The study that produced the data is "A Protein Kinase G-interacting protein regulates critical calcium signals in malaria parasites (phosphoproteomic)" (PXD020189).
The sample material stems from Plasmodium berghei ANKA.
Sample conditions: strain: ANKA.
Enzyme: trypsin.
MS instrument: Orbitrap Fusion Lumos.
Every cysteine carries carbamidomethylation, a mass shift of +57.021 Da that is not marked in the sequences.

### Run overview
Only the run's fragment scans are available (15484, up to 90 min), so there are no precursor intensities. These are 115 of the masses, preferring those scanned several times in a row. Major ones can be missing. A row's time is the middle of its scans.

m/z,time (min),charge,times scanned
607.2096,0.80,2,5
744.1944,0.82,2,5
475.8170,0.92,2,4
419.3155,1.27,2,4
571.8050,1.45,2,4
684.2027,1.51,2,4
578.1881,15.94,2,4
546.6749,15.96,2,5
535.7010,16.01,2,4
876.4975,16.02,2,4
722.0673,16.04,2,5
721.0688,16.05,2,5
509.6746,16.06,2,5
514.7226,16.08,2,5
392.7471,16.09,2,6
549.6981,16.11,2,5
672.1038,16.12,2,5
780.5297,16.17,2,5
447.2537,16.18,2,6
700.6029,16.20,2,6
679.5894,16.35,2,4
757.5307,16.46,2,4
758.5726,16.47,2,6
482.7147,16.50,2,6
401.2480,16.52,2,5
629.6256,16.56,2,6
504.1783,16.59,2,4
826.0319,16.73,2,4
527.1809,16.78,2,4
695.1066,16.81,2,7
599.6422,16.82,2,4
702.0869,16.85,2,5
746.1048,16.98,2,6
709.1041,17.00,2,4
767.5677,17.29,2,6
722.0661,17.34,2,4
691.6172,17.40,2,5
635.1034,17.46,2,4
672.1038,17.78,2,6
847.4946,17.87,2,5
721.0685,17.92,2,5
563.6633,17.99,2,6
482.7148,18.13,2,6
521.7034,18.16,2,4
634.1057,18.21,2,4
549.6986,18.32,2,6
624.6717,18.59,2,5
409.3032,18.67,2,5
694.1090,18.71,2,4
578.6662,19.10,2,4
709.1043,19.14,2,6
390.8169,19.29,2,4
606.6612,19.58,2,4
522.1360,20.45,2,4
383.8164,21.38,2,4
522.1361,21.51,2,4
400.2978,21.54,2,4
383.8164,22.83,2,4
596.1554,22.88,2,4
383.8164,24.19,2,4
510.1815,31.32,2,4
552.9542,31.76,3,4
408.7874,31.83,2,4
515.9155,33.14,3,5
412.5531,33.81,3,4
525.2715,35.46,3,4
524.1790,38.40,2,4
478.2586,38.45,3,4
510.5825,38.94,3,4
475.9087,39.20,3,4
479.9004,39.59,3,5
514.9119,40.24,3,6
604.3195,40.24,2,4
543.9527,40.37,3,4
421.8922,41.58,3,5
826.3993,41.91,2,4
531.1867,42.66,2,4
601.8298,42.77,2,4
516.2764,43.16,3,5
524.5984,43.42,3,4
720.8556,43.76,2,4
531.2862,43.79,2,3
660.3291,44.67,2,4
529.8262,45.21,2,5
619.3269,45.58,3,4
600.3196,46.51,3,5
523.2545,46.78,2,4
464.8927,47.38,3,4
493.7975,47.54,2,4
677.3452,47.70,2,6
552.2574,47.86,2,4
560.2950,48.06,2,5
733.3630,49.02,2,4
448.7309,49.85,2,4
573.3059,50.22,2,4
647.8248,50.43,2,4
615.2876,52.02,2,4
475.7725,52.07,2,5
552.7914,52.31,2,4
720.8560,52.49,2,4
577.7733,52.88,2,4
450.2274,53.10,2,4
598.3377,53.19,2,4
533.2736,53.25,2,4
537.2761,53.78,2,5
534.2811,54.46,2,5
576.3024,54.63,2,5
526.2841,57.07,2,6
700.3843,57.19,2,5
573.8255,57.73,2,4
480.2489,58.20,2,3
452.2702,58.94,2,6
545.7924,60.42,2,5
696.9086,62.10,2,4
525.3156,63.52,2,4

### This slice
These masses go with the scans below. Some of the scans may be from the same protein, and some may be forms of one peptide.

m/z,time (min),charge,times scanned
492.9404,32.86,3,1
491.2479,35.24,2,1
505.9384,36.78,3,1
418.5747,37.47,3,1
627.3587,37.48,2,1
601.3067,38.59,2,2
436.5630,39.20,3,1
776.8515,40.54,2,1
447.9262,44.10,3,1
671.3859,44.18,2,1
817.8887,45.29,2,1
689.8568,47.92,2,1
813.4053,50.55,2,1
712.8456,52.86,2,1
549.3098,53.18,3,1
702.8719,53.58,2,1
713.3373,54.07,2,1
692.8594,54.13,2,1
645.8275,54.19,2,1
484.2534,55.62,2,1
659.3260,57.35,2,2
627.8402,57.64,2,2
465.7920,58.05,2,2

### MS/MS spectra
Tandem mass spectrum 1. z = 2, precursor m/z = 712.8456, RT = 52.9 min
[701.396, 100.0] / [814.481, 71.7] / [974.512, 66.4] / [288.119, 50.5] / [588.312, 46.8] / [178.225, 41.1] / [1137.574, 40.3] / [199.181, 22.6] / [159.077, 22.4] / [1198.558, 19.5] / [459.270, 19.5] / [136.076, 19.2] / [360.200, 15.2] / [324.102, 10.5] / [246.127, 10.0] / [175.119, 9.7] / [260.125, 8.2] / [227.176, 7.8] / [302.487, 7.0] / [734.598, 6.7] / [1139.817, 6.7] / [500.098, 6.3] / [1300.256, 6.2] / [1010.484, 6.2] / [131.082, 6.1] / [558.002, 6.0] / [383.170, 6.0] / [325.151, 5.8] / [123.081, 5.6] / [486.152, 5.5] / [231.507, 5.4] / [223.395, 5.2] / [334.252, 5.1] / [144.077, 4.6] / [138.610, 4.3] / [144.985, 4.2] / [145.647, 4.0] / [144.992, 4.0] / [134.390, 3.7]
Matched peaks: 131.082 -> a2+, 136.076 -> immonium Y, 159.077 -> b2+, 175.119 -> y1+, 199.181 -> internal II-CO, 227.176 -> internal II, 260.125 -> a3+, 288.119 -> b3+, 324.102 -> internal YC, 360.200 -> y3+, 459.270 -> y4+, 588.312 -> y5+, 701.396 -> y6+, 814.481 -> y7+, 974.512 -> y8+, 1137.574 -> y9+
Interpretation: TGEYCIIEVNAR
Confidence: 99%
Lower-ranked matches: -
From: carbamoyl-phosphate synthase (ammonia) (PBANKA_1406700, A0A509ARA6)

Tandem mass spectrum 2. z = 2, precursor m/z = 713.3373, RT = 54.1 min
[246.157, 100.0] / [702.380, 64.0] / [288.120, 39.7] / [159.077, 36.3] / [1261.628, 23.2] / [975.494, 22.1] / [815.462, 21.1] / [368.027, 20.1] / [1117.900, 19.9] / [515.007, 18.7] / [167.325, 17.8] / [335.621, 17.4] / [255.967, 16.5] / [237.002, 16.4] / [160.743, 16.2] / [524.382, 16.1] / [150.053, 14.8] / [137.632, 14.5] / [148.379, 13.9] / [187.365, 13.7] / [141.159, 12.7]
Against scan 1, this peptide measures about 0.98 Da heavier. The peaks in common include scan 1's b2+ and b3+. Shifted by that mass: that scan's y6+ to 702.380, y7+ to 815.462, y8+ to 975.494.
Matched peaks: 159.077 -> b2+, 246.157 -> y2+, 288.120 -> b3+, 702.380 -> y6+, 815.462 -> y7+, 975.494 -> y8+
Interpretation: TGEYCIIEVN(deam)AR
Confidence: 99%
Lower-ranked matches: -
From: carbamoyl-phosphate synthase (ammonia) (PBANKA_1406700, A0A509ARA6)

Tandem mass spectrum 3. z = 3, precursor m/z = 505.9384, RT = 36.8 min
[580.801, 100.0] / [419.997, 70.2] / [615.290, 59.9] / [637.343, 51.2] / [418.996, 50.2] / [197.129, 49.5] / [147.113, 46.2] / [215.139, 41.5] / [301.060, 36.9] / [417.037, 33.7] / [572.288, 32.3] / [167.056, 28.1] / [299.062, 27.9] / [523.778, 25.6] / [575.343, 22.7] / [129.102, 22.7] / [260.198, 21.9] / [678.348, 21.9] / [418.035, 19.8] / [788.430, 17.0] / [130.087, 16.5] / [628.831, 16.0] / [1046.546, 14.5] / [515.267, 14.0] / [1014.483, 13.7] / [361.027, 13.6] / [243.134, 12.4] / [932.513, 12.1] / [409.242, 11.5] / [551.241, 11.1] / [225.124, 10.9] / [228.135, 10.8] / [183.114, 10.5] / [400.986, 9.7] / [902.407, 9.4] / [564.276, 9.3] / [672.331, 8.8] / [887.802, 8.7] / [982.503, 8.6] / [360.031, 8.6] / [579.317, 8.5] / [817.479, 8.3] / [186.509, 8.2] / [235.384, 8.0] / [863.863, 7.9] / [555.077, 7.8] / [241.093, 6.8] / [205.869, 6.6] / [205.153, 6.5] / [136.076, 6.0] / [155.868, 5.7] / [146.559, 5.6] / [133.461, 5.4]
Matched peaks: 129.102 -> y1-H2O+, 130.087 -> y1-NH3+, 147.113 -> y1+, 215.139 -> a2+, 225.124 -> b2-H2O+, 228.135 -> internal IN, 243.134 -> b2+, 260.198 -> y2+, 409.242 -> y7++, 515.267 -> y9-NH3++, 523.778 -> y9++, 572.288 -> y10-NH3++, 575.343 -> y5+, 580.801 -> y10++, 628.831 -> y11-NH3++, 637.343 -> y11++, 817.479 -> y7+, 932.513 -> y8+, 1046.546 -> y9+
Interpretation: ELINNDNKSEVIK
Confidence: 99%
Lower-ranked matches: -
From: carbamoyl-phosphate synthase (ammonia) (PBANKA_1406700, A0A509ARA6)

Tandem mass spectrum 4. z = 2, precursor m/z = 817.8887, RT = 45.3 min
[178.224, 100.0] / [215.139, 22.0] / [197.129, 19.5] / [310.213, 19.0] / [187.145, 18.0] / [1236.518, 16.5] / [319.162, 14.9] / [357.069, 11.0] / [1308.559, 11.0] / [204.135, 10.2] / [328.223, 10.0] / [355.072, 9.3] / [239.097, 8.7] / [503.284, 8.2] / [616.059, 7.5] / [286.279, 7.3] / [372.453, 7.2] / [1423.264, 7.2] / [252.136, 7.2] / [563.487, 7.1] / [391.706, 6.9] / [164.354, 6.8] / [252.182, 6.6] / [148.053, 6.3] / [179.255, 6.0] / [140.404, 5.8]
Matched peaks: 187.145 -> a2+, 197.129 -> b2-H2O+, 204.135 -> y2+, 215.139 -> b2+, 310.213 -> b3-H2O+, 319.162 -> y3+, 328.223 -> b3+, 503.284 -> y5+, 1236.518 -> y11+
Interpretation: ITLACENDTNAIDGK
Confidence: 90%
Lower-ranked matches: -
From: Zinc finger protein, putative (PBANKA_1314100, A0A509AN67)

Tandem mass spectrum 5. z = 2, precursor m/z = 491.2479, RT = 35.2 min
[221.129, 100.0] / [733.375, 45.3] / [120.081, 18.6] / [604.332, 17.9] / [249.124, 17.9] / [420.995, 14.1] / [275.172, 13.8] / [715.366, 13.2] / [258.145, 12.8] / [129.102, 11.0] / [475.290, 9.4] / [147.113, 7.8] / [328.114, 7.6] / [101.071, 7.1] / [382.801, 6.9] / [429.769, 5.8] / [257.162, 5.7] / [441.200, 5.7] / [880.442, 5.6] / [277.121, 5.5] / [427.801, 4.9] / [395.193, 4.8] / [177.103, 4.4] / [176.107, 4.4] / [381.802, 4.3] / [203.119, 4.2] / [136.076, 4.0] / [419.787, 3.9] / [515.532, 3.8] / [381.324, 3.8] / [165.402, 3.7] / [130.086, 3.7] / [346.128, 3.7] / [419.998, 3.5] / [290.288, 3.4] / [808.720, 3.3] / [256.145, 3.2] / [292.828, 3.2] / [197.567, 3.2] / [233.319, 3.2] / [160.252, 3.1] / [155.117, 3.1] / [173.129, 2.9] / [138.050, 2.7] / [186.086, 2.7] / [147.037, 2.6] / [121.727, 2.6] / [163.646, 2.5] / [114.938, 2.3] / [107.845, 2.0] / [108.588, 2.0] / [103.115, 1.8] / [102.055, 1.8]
Matched peaks: 101.071 -> immonium Q, 102.055 -> immonium E, 120.081 -> immonium F, 129.102 -> y1-H2O+, 130.086 -> y1-NH3+, 147.113 -> y1+, 221.129 -> a2+, 249.124 -> b2+, 257.162 -> y2-H2O+, 258.145 -> y2-NH3+, 275.172 -> y2+, 277.121 -> internal FE, 328.114 -> internal EES-H2O, 346.128 -> internal EES, 475.290 -> y4+, 604.332 -> y5+, 715.366 -> y6-H2O+, 733.375 -> y6+, 880.442 -> y7+
Interpretation: TFEESIQK
Confidence: 99%
Lower-ranked matches: -
From: carbamoyl-phosphate synthase (ammonia) (PBANKA_1406700, A0A509ARA6)

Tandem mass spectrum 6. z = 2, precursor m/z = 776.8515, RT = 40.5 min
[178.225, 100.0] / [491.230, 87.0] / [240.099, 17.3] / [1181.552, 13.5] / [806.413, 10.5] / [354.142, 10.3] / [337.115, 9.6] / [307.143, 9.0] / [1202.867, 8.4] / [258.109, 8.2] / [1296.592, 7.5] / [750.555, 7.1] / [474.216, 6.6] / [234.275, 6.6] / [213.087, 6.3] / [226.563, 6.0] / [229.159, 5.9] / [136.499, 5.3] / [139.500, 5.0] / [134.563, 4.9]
Matched peaks: 213.087 -> internal PD, 240.099 -> b2-H2O+, 258.109 -> b2+, 307.143 -> y2+, 354.142 -> b3-H2O+, 491.230 -> y4+, 806.413 -> y7+, 1181.552 -> y10+
Interpretation: EQNPDYTTIPSCK
Confidence: 90%
Lower-ranked matches: -
From: carbamoyl-phosphate synthase (ammonia) (PBANKA_1406700, A0A509ARA6)

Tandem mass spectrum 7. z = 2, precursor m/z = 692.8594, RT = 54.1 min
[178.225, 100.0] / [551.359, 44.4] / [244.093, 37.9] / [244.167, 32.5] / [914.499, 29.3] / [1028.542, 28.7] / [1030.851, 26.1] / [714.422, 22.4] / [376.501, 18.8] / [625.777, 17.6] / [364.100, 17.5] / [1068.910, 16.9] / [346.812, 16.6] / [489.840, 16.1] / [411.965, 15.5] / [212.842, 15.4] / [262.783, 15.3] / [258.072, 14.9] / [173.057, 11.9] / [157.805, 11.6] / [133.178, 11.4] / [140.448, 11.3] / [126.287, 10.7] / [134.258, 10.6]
Matched peaks: 173.057 -> b2+, 244.093 -> b3+, 244.167 -> y2+, 551.359 -> y5+, 714.422 -> y6+, 914.499 -> y8+, 1028.542 -> y9+
Interpretation: GDALNAEYPPLPK
Confidence: 99%
Lower-ranked matches: -
From: Zinc finger protein, putative (PBANKA_1314100, A0A509AN67)

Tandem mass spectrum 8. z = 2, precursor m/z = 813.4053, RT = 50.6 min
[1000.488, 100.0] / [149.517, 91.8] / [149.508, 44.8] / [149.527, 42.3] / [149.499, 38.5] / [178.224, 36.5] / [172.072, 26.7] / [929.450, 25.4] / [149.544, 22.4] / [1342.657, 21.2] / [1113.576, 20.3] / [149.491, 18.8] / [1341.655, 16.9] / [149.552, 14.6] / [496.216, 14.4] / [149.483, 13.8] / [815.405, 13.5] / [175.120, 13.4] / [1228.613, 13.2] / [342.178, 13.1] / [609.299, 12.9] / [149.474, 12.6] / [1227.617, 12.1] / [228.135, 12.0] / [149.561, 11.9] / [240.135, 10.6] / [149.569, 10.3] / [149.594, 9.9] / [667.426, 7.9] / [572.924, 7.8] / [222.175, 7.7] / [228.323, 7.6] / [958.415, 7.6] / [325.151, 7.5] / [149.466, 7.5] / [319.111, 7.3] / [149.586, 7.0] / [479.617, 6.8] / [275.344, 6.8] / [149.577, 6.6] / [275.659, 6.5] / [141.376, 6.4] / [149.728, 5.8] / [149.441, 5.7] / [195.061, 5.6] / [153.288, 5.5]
Matched peaks: 172.072 -> b2+, 175.120 -> y1+, 342.178 -> internal NIN, 496.216 -> b5-NH3+, 609.299 -> b6-NH3+, 815.405 -> y6+, 929.450 -> y7+, 1000.488 -> y8+, 1113.576 -> y9+, 1227.617 -> y10+, 1228.613 -> y10+ isotope, 1341.655 -> y11+, 1342.657 -> y11+ isotope
Interpretation: GNINNIANNSYYIR
Confidence: 99%
Lower-ranked matches: -
From: carbamoyl-phosphate synthase (ammonia) (PBANKA_1406700, A0A509ARA6)

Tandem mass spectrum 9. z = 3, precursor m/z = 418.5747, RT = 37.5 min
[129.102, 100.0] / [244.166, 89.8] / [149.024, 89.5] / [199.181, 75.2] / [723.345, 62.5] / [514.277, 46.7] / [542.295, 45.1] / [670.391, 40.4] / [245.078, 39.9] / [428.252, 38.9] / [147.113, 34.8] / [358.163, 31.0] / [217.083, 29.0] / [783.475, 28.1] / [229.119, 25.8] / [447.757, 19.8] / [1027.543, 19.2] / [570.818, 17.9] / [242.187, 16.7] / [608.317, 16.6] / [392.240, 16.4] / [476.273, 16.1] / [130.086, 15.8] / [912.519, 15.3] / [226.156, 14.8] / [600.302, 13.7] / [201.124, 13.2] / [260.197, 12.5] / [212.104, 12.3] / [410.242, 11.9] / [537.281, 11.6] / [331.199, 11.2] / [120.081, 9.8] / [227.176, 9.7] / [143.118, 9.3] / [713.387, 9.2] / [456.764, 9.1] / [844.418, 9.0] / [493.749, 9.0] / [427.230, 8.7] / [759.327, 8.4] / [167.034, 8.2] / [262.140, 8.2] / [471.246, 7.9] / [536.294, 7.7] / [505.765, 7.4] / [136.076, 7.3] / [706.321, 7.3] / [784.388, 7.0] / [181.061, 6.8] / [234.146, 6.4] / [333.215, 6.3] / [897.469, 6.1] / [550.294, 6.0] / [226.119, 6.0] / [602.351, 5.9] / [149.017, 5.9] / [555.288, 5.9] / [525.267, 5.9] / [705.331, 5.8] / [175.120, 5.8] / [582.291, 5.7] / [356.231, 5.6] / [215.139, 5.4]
Matched peaks: 129.102 -> y1-H2O+, 130.086 -> y1-NH3+, 147.113 -> y1+, 199.181 -> a2+, 201.124 -> internal ID-CO, 212.104 -> internal NP, 217.083 -> internal DE-CO, 226.156 -> y2-H2O+, 227.176 -> b2+, 229.119 -> internal ID, 242.187 -> internal LK, 244.166 -> y2+, 245.078 -> internal DE, 331.199 -> y3+, 356.231 -> internal LKN, 358.163 -> internal IDE, 392.240 -> y7++, 410.242 -> y4-H2O+, 427.230 -> internal KNPS, 428.252 -> y4+, 447.757 -> y8-H2O++, 456.764 -> y8++, 471.246 -> b4+, 505.765 -> y9-NH3++, 514.277 -> y9++, 525.267 -> y5-NH3+, 542.295 -> y5+, 570.818 -> y10++, 670.391 -> y6+, 783.475 -> y7+, 912.519 -> y8+, 1027.543 -> y9+
Interpretation: IIDELKNPSPK
Confidence: 99%
Lower-ranked matches: -
From: carbamoyl-phosphate synthase (ammonia) (PBANKA_1406700, A0A509ARA6)

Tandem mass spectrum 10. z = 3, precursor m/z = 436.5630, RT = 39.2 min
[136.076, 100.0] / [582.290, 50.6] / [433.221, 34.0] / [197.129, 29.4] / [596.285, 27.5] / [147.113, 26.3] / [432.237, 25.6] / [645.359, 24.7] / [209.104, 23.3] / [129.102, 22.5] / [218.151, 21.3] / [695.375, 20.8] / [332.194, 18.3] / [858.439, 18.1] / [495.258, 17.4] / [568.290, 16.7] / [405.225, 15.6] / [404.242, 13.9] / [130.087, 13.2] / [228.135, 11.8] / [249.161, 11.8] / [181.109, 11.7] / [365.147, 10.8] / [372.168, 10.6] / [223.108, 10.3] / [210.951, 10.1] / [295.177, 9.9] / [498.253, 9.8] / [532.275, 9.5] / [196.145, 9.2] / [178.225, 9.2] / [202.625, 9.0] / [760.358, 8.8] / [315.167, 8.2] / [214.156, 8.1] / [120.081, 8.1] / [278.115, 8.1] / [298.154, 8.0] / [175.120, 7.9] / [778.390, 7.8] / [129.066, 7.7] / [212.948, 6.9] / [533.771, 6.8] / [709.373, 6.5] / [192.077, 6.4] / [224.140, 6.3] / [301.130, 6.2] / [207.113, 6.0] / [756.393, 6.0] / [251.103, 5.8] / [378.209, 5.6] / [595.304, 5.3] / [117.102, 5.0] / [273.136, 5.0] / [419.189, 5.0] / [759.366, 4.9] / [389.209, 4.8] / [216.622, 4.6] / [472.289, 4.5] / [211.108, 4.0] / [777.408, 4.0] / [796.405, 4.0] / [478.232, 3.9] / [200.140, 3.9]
Matched peaks: 129.102 -> y1-H2O+, 130.087 -> y1-NH3+, 136.076 -> immonium Y, 147.113 -> y1+, 181.109 -> internal AH-CO, 200.140 -> y2-H2O+, 209.104 -> internal AH, 214.156 -> a2+, 216.622 -> b4-H2O++, 218.151 -> y2+, 223.108 -> internal SY-CO, 224.140 -> b2-H2O+, 251.103 -> internal SY, 273.136 -> internal HY-CO, 278.115 -> internal YN, 295.177 -> b3-H2O+, 298.154 -> b5-H2O++, 301.130 -> internal HY, 315.167 -> y3-NH3+, 332.194 -> y3+, 365.147 -> internal SYN, 372.168 -> internal AHY, 432.237 -> b4-H2O+, 433.221 -> b4-NH3+, 478.232 -> y4-NH3+, 495.258 -> y4+, 498.253 -> y8++, 533.771 -> y9++, 582.290 -> y5+, 595.304 -> b5-H2O+, 596.285 -> b5-NH3+, 695.375 -> y6+, 709.373 -> b6-NH3+, 796.405 -> b7-NH3+, 858.439 -> y7+
Interpretation: QIAHYLSYNAK
Confidence: 99%
Lower-ranked matches: -
From: carbamoyl-phosphate synthase (ammonia) (PBANKA_1406700, A0A509ARA6)

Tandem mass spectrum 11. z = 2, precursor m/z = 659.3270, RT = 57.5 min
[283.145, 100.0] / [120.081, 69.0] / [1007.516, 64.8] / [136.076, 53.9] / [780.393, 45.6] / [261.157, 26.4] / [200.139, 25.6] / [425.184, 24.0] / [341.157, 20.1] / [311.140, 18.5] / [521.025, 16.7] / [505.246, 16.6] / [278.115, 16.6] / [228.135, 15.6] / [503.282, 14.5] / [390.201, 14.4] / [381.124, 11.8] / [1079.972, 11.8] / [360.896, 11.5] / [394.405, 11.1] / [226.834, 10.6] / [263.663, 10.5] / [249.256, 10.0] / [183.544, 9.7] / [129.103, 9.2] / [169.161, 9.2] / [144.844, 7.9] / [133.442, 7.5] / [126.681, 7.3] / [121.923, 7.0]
Matched peaks: 120.081 -> immonium F, 129.103 -> y1-H2O+, 136.076 -> immonium Y, 200.139 -> internal NI-CO, 228.135 -> internal NI, 261.157 -> y2+, 278.115 -> internal YN, 283.145 -> a2+, 311.140 -> b2+, 390.201 -> y3+, 425.184 -> b3+, 503.282 -> y4+, 505.246 -> internal NIYN, 780.393 -> y6+, 1007.516 -> y8+
Interpretation: FYNIYNLENK
Confidence: 99%
Lower-ranked matches: -
From: carbamoyl-phosphate synthase (ammonia) (PBANKA_1406700, A0A509ARA6)

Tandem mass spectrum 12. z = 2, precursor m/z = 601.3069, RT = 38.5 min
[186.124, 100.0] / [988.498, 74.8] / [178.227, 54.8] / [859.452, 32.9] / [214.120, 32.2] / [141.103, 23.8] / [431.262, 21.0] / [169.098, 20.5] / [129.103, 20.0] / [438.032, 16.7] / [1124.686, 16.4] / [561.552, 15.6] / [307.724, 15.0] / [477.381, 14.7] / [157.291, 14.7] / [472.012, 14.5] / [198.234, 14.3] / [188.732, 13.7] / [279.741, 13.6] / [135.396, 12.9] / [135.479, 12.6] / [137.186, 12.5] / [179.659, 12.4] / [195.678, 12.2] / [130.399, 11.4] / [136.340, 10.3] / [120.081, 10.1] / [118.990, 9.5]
Matched peaks: 129.103 -> y1-H2O+, 186.124 -> a2+, 214.120 -> b2+, 431.262 -> y4+, 859.452 -> y8+, 988.498 -> y9+
Interpretation: NVEEAVEVANK
Confidence: 75%
Lower-ranked matches: -
From: carbamoyl-phosphate synthase (ammonia) (PBANKA_1406700, A0A509ARA6), if the peptide is right

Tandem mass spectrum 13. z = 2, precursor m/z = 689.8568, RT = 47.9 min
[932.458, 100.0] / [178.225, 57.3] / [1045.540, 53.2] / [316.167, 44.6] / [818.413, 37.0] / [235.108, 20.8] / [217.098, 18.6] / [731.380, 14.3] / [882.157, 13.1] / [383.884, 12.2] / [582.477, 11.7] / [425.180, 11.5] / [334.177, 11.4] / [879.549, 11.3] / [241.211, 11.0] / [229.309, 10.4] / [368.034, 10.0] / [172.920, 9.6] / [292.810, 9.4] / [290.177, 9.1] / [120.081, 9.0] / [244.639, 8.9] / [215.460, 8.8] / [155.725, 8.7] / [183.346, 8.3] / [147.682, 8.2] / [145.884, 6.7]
Matched peaks: 120.081 -> immonium F, 217.098 -> b2-H2O+, 235.108 -> b2+, 316.167 -> b3-H2O+, 334.177 -> b3+, 731.380 -> y6+, 818.413 -> y7+, 932.458 -> y8+, 1045.540 -> y9+
Interpretation: FSVINSNNTNLR
Confidence: 90%
Lower-ranked matches: -
From: Zinc finger protein, putative (PBANKA_1314100, A0A509AN67)

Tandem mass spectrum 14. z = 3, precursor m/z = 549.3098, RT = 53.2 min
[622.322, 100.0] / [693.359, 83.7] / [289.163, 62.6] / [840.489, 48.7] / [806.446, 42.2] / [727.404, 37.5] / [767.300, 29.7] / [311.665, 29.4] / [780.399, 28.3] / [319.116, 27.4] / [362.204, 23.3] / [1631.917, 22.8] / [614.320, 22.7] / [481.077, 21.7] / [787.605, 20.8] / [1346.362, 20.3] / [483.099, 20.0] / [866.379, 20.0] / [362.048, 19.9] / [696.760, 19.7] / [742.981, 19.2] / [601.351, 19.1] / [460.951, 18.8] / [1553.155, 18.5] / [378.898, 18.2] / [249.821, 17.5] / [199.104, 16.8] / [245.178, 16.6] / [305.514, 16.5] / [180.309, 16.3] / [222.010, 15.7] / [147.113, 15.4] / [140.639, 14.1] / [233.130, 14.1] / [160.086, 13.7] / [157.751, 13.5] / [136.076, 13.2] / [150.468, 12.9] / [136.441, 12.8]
Matched peaks: 136.076 -> immonium Y, 147.113 -> y1+, 311.665 -> y6++, 362.204 -> y4+, 622.322 -> y6+, 693.359 -> y7+, 727.404 -> b6+, 806.446 -> y8+, 840.489 -> b7+
Interpretation: LKEINEIIAPYGSAK
Confidence: 90%
Lower-ranked matches: -
From: carbamoyl-phosphate synthase (ammonia) (PBANKA_1406700, A0A509ARA6)

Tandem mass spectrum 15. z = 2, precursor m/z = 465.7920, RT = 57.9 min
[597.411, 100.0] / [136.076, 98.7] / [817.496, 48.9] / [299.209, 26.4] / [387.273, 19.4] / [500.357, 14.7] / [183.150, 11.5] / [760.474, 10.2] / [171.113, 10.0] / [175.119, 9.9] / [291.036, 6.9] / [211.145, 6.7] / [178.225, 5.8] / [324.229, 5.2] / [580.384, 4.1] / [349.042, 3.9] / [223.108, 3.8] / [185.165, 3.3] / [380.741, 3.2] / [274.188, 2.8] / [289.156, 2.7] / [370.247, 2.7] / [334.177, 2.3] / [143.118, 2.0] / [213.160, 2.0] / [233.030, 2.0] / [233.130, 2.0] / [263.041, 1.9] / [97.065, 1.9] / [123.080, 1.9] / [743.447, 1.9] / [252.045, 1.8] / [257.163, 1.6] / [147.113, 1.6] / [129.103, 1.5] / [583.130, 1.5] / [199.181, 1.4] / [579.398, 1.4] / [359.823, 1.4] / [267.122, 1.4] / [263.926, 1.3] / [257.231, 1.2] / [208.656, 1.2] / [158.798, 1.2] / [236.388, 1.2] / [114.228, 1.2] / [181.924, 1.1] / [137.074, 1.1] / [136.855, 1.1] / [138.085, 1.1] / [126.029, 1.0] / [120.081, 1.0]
Matched peaks: 136.076 -> immonium Y, 143.118 -> a2+, 171.113 -> b2+, 175.119 -> y1+, 183.150 -> internal PI-CO, 185.165 -> internal LV-CO, 211.145 -> internal PI, 213.160 -> internal LV, 257.163 -> y2-NH3+, 274.188 -> y2+, 299.209 -> y5++, 324.229 -> internal PIL, 334.177 -> b3+, 370.247 -> y3-NH3+, 380.741 -> y6++, 387.273 -> y3+, 500.357 -> y4+, 580.384 -> y5-NH3+, 597.411 -> y5+, 743.447 -> y6-NH3+, 760.474 -> y6+, 817.496 -> y7+
Interpretation: IGYPILVR
Confidence: 99%
Lower-ranked matches: -
From: carbamoyl-phosphate synthase (ammonia) (PBANKA_1406700, A0A509ARA6)

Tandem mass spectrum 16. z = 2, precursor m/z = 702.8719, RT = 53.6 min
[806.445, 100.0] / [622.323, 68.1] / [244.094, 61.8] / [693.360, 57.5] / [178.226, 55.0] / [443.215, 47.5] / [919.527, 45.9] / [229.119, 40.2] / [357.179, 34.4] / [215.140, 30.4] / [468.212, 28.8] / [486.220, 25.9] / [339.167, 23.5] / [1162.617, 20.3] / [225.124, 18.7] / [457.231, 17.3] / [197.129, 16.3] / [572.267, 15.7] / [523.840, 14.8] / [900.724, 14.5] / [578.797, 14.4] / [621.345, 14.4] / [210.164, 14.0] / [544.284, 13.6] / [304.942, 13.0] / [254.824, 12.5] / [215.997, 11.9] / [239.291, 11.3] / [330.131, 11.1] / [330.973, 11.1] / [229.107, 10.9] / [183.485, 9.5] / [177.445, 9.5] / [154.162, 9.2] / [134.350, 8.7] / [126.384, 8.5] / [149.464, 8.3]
Compared with scan 14, the neutral mass is about 241.18 Da lighter. The peaks in common include scan 14's y6+, y7+ and y8+. Moved by the same mass: that scan's b6+ to 486.220 (b4+ here).
Matched peaks: 215.140 -> a2+, 225.124 -> b2-H2O+, 244.094 -> internal NE, 339.167 -> b3-H2O+, 357.179 -> b3+, 468.212 -> b4-H2O+, 486.220 -> b4+, 622.323 -> y6+, 693.360 -> y7+, 806.445 -> y8+, 919.527 -> y9+, 1162.617 -> y11+
Interpretation: EINEIIAPYGSAK
Confidence: 99%
Lower-ranked matches: -
From: carbamoyl-phosphate synthase (ammonia) (PBANKA_1406700, A0A509ARA6)

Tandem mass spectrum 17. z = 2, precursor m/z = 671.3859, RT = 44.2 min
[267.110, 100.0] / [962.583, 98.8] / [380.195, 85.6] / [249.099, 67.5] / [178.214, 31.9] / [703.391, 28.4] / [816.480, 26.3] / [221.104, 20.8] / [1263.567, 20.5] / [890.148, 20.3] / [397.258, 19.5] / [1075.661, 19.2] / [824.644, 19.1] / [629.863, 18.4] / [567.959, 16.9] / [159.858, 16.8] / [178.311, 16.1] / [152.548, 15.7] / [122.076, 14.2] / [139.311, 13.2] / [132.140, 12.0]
Matched peaks: 249.099 -> b2-H2O+, 267.110 -> b2+, 380.195 -> b3+, 397.258 -> y3+, 703.391 -> internal PQNIIH, 962.583 -> y8+, 1075.661 -> y9+
Interpretation: EHLPQNIIHIK
Confidence: 90%
Lower-ranked matches: -
From: carbamoyl-phosphate synthase (ammonia) (PBANKA_1406700, A0A509ARA6)

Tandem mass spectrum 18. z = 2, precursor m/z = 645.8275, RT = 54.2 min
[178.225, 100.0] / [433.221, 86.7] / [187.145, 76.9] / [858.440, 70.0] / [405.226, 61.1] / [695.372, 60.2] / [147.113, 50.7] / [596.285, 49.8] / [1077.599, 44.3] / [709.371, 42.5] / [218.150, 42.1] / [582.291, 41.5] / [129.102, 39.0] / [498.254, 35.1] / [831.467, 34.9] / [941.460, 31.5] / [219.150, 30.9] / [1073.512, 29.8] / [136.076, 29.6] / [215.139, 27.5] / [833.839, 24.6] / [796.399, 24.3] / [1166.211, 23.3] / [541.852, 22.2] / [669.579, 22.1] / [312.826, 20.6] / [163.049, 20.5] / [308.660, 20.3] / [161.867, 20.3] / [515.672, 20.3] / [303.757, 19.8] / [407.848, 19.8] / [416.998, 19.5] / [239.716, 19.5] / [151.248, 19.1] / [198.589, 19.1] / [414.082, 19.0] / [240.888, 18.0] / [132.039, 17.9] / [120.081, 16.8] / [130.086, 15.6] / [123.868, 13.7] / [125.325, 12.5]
Compared with scan 10, the neutral mass is about 17.03 Da lighter. The peaks in common include that scan's y1+, y2+, y5+, y6+, y7+ and y8++.
Matched peaks: 129.102 -> y1-H2O+, 130.086 -> y1-NH3+, 136.076 -> immonium Y, 147.113 -> y1+, 218.150 -> y2+, 405.226 -> a4+, 433.221 -> b4+, 498.254 -> y8++, 582.291 -> y5+, 596.285 -> b5+, 695.372 -> y6+, 709.371 -> b6+, 796.399 -> b7+, 858.440 -> y7+, 941.460 -> b8-H2O+, 1073.512 -> b9+
Interpretation: (pyro)-QIAHYLSYNAK
Confidence: 99%
Lower-ranked matches: -
From: carbamoyl-phosphate synthase (ammonia) (PBANKA_1406700, A0A509ARA6)

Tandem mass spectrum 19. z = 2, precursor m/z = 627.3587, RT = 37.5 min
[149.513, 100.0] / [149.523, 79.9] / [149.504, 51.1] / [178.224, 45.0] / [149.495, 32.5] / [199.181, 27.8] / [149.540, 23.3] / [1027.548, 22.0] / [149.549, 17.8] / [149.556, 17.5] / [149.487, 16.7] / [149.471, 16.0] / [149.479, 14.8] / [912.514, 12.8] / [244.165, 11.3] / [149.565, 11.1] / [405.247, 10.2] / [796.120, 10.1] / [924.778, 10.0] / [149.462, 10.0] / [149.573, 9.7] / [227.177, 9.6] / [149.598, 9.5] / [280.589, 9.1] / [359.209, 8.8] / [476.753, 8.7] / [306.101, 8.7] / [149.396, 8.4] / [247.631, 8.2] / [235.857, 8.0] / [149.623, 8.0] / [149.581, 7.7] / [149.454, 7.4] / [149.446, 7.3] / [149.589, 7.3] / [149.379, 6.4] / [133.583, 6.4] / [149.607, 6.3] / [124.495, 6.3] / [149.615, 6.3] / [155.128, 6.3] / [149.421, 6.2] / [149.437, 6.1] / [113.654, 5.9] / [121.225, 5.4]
The same neutral mass as scan 9, at another charge and at about the same time. Recurring here: scan 9's b2+, y2+, y8+ and y9+.
Matched peaks: 199.181 -> a2+, 227.177 -> b2+, 244.165 -> y2+, 912.514 -> y8+, 1027.548 -> y9+
Interpretation: IIDELKNPSPK
Confidence: 90%
Lower-ranked matches: -
From: carbamoyl-phosphate synthase (ammonia) (PBANKA_1406700, A0A509ARA6)

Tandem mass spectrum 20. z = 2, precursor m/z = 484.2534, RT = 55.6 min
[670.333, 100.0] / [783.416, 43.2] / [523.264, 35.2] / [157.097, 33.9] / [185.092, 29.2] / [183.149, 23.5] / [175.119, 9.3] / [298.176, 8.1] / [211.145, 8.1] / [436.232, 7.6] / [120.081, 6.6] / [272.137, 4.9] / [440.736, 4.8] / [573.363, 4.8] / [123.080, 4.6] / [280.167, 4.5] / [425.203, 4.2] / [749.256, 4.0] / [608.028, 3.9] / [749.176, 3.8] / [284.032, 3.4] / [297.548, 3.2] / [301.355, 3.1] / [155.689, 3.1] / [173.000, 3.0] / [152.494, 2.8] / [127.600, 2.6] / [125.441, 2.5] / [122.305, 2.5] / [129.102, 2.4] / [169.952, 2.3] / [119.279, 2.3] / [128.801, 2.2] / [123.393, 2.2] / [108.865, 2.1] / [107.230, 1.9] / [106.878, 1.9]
Matched peaks: 120.081 -> immonium F, 157.097 -> a2+, 175.119 -> y1+, 183.149 -> internal PI-CO, 185.092 -> b2+, 211.145 -> internal PI, 272.137 -> y2-NH3+, 280.167 -> b3-H2O+, 298.176 -> b3+, 436.232 -> y3+, 440.736 -> y7++, 523.264 -> y4+, 670.333 -> y5+, 783.416 -> y6+
Interpretation: SPIFSFNR
Confidence: 99%
Lower-ranked matches: -
From: carbamoyl-phosphate synthase (ammonia) (PBANKA_1406700, A0A509ARA6)

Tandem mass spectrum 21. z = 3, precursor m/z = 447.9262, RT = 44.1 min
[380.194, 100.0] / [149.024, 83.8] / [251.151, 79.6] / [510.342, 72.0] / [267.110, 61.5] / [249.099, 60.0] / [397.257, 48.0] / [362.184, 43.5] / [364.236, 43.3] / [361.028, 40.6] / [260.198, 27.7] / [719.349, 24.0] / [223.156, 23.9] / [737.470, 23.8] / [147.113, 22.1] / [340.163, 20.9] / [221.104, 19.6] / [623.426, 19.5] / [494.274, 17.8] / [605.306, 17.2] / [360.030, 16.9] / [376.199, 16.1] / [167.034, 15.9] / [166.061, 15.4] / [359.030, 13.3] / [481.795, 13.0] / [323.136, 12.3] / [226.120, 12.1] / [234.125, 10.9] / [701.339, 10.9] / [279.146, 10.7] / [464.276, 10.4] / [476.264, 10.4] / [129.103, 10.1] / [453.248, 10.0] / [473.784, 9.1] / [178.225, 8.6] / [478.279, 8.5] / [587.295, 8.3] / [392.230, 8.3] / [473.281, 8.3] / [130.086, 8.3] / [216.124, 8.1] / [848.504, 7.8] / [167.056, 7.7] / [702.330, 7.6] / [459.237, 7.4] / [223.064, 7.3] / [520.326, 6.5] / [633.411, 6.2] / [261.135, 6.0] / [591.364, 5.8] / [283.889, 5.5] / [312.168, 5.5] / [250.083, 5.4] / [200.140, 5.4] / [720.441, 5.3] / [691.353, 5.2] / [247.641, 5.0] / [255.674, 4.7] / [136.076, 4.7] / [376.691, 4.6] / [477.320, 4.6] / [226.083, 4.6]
Same neutral mass as scan 17, at another charge and at about the same time. Recurring here: that scan's b2+, b3+ and y3+.
Matched peaks: 129.103 -> y1-H2O+, 130.086 -> y1-NH3+, 147.113 -> y1+, 223.156 -> internal HL-CO, 226.120 -> internal PQ, 249.099 -> b2-H2O+, 251.151 -> internal HL, 255.674 -> y4++, 260.198 -> y2+, 267.110 -> b2+, 340.163 -> internal PQN, 362.184 -> b3-H2O+, 364.236 -> internal IIH, 380.194 -> b3+, 397.257 -> y3+, 453.248 -> internal LPQN, 459.237 -> b4-H2O+, 473.281 -> y8-NH3++, 473.784 -> y8-NH3++ isotope, 476.264 -> internal HLPQ, 477.320 -> internal IIHI, 478.279 -> internal NIIH, 481.795 -> y8++, 510.342 -> y4+, 587.295 -> b5-H2O+, 605.306 -> b5+, 623.426 -> y5+, 691.353 -> a6+, 701.339 -> b6-H2O+, 702.330 -> b6-NH3+, 719.349 -> b6+, 720.441 -> y6-NH3+, 737.470 -> y6+, 848.504 -> y7-NH3+
Interpretation: EHLPQNIIHIK
Confidence: 99%
Lower-ranked matches: -
From: carbamoyl-phosphate synthase (ammonia) (PBANKA_1406700, A0A509ARA6)

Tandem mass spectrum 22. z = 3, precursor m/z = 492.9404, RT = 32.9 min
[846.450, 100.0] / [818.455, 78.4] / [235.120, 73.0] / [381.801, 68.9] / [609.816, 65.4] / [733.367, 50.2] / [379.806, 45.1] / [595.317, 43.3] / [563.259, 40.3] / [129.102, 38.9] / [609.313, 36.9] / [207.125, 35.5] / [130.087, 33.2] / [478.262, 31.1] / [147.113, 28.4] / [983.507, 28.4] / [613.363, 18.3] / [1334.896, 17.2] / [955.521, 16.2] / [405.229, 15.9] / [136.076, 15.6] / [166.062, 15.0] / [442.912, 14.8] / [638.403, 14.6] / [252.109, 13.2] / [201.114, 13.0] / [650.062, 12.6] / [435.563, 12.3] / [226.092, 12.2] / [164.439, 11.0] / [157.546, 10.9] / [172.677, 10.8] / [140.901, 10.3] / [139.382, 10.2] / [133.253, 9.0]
Matched peaks: 129.102 -> y1-H2O+, 130.087 -> y1-NH3+, 136.076 -> immonium Y, 147.113 -> y1+, 563.259 -> b4+, 609.313 -> b10++, 733.367 -> b6+, 818.455 -> a7+, 846.450 -> b7+, 955.521 -> a8+, 983.507 -> b8+
Interpretation: YRENIGLHPHIK
Confidence: 99%
Lower-ranked matches: -
From: carbamoyl-phosphate synthase (ammonia) (PBANKA_1406700, A0A509ARA6)

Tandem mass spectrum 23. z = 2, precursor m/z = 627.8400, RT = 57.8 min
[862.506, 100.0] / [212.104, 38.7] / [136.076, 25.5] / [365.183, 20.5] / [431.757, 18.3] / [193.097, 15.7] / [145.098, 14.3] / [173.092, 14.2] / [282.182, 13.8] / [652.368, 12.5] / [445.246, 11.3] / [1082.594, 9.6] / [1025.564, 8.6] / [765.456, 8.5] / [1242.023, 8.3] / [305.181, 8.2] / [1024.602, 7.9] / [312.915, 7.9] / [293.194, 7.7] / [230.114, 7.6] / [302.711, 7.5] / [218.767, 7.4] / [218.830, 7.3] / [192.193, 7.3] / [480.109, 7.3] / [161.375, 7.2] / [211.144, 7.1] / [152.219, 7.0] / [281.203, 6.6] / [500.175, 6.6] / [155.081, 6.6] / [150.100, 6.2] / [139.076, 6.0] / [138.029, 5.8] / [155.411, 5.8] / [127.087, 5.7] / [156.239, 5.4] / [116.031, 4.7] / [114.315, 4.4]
Matched peaks: 136.076 -> immonium Y, 145.098 -> a2+, 155.081 -> b2-H2O+, 173.092 -> b2+, 211.144 -> internal PL, 212.104 -> b3-H2O+, 230.114 -> b3+, 282.182 -> internal PLA, 305.181 -> y3+, 431.757 -> y8++, 445.246 -> internal YPLA, 652.368 -> y6+, 765.456 -> y7+, 862.506 -> y8+, 1025.564 -> y9+, 1082.594 -> y10+
Interpretation: ATGYPLAYISAK
Confidence: 99%
Lower-ranked matches: -
From: carbamoyl-phosphate synthase (ammonia) (PBANKA_1406700, A0A509ARA6)

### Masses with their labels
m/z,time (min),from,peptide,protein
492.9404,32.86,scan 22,YRENIGLHPHIK,carbamoyl-phosphate synthase (ammonia) (A0A509ARA6)
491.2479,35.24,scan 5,TFEESIQK,carbamoyl-phosphate synthase (ammonia) (A0A509ARA6)
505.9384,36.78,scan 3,ELINNDNKSEVIK,carbamoyl-phosphate synthase (ammonia) (A0A509ARA6)
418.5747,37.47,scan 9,IIDELKNPSPK,carbamoyl-phosphate synthase (ammonia) (A0A509ARA6)
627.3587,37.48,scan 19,IIDELKNPSPK,carbamoyl-phosphate synthase (ammonia) (A0A509ARA6)
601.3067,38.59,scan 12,NVEEAVEVANK (uncertain),"carbamoyl-phosphate synthase (ammonia) (A0A509ARA6), if the peptide is right"
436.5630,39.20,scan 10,QIAHYLSYNAK,carbamoyl-phosphate synthase (ammonia) (A0A509ARA6)
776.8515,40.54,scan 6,EQNPDYTTIPSCK,carbamoyl-phosphate synthase (ammonia) (A0A509ARA6)
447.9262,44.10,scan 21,EHLPQNIIHIK,carbamoyl-phosphate synthase (ammonia) (A0A509ARA6)
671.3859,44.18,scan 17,EHLPQNIIHIK,carbamoyl-phosphate synthase (ammonia) (A0A509ARA6)
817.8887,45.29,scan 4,ITLACENDTNAIDGK,"Zinc finger protein, putative (A0A509AN67)"
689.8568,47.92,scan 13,FSVINSNNTNLR,"Zinc finger protein, putative (A0A509AN67)"
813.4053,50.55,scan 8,GNINNIANNSYYIR,carbamoyl-phosphate synthase (ammonia) (A0A509ARA6)
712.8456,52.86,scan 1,TGEYCIIEVNAR,carbamoyl-phosphate synthase (ammonia) (A0A509ARA6)
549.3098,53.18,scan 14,LKEINEIIAPYGSAK,carbamoyl-phosphate synthase (ammonia) (A0A509ARA6)
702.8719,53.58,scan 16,EINEIIAPYGSAK,carbamoyl-phosphate synthase (ammonia) (A0A509ARA6)
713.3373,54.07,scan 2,TGEYCIIEVN(deam)AR,carbamoyl-phosphate synthase (ammonia) (A0A509ARA6)
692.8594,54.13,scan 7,GDALNAEYPPLPK,"Zinc finger protein, putative (A0A509AN67)"
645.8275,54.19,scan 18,(pyro)-QIAHYLSYNAK,carbamoyl-phosphate synthase (ammonia) (A0A509ARA6)
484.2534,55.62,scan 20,SPIFSFNR,carbamoyl-phosphate synthase (ammonia) (A0A509ARA6)
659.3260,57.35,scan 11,FYNIYNLENK,carbamoyl-phosphate synthase (ammonia) (A0A509ARA6)
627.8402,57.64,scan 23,ATGYPLAYISAK,carbamoyl-phosphate synthase (ammonia) (A0A509ARA6)
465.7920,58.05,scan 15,IGYPILVR,carbamoyl-phosphate synthase (ammonia) (A0A509ARA6)

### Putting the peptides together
- Scans 1, 2, 3, 5, 6, 8, 9, 10, 11, 14, 15, 16, 17, 18, 19, 20, 21, 22 and 23: 15 peptides of carbamoyl-phosphate synthase (ammonia) (PBANKA_1406700, A0A509ARA6). These scans cover residues 598-608, 737-751, 763-770, 891-902, 913-924, 988-995, 1020-1030, 1062-1071, 1097-1107, 1116-1127, 1242-1254, 1406-1419, 1434-1446 and 1949-1956 of its 2153 residues. Scan 12 may belong here too.
- Scans 4, 7 and 13: 3 peptides of Zinc finger protein, putative (PBANKA_1314100, A0A509AN67). These scans cover residues 1065-1079, 1380-1391 and 1429-1441 of its 1649 residues.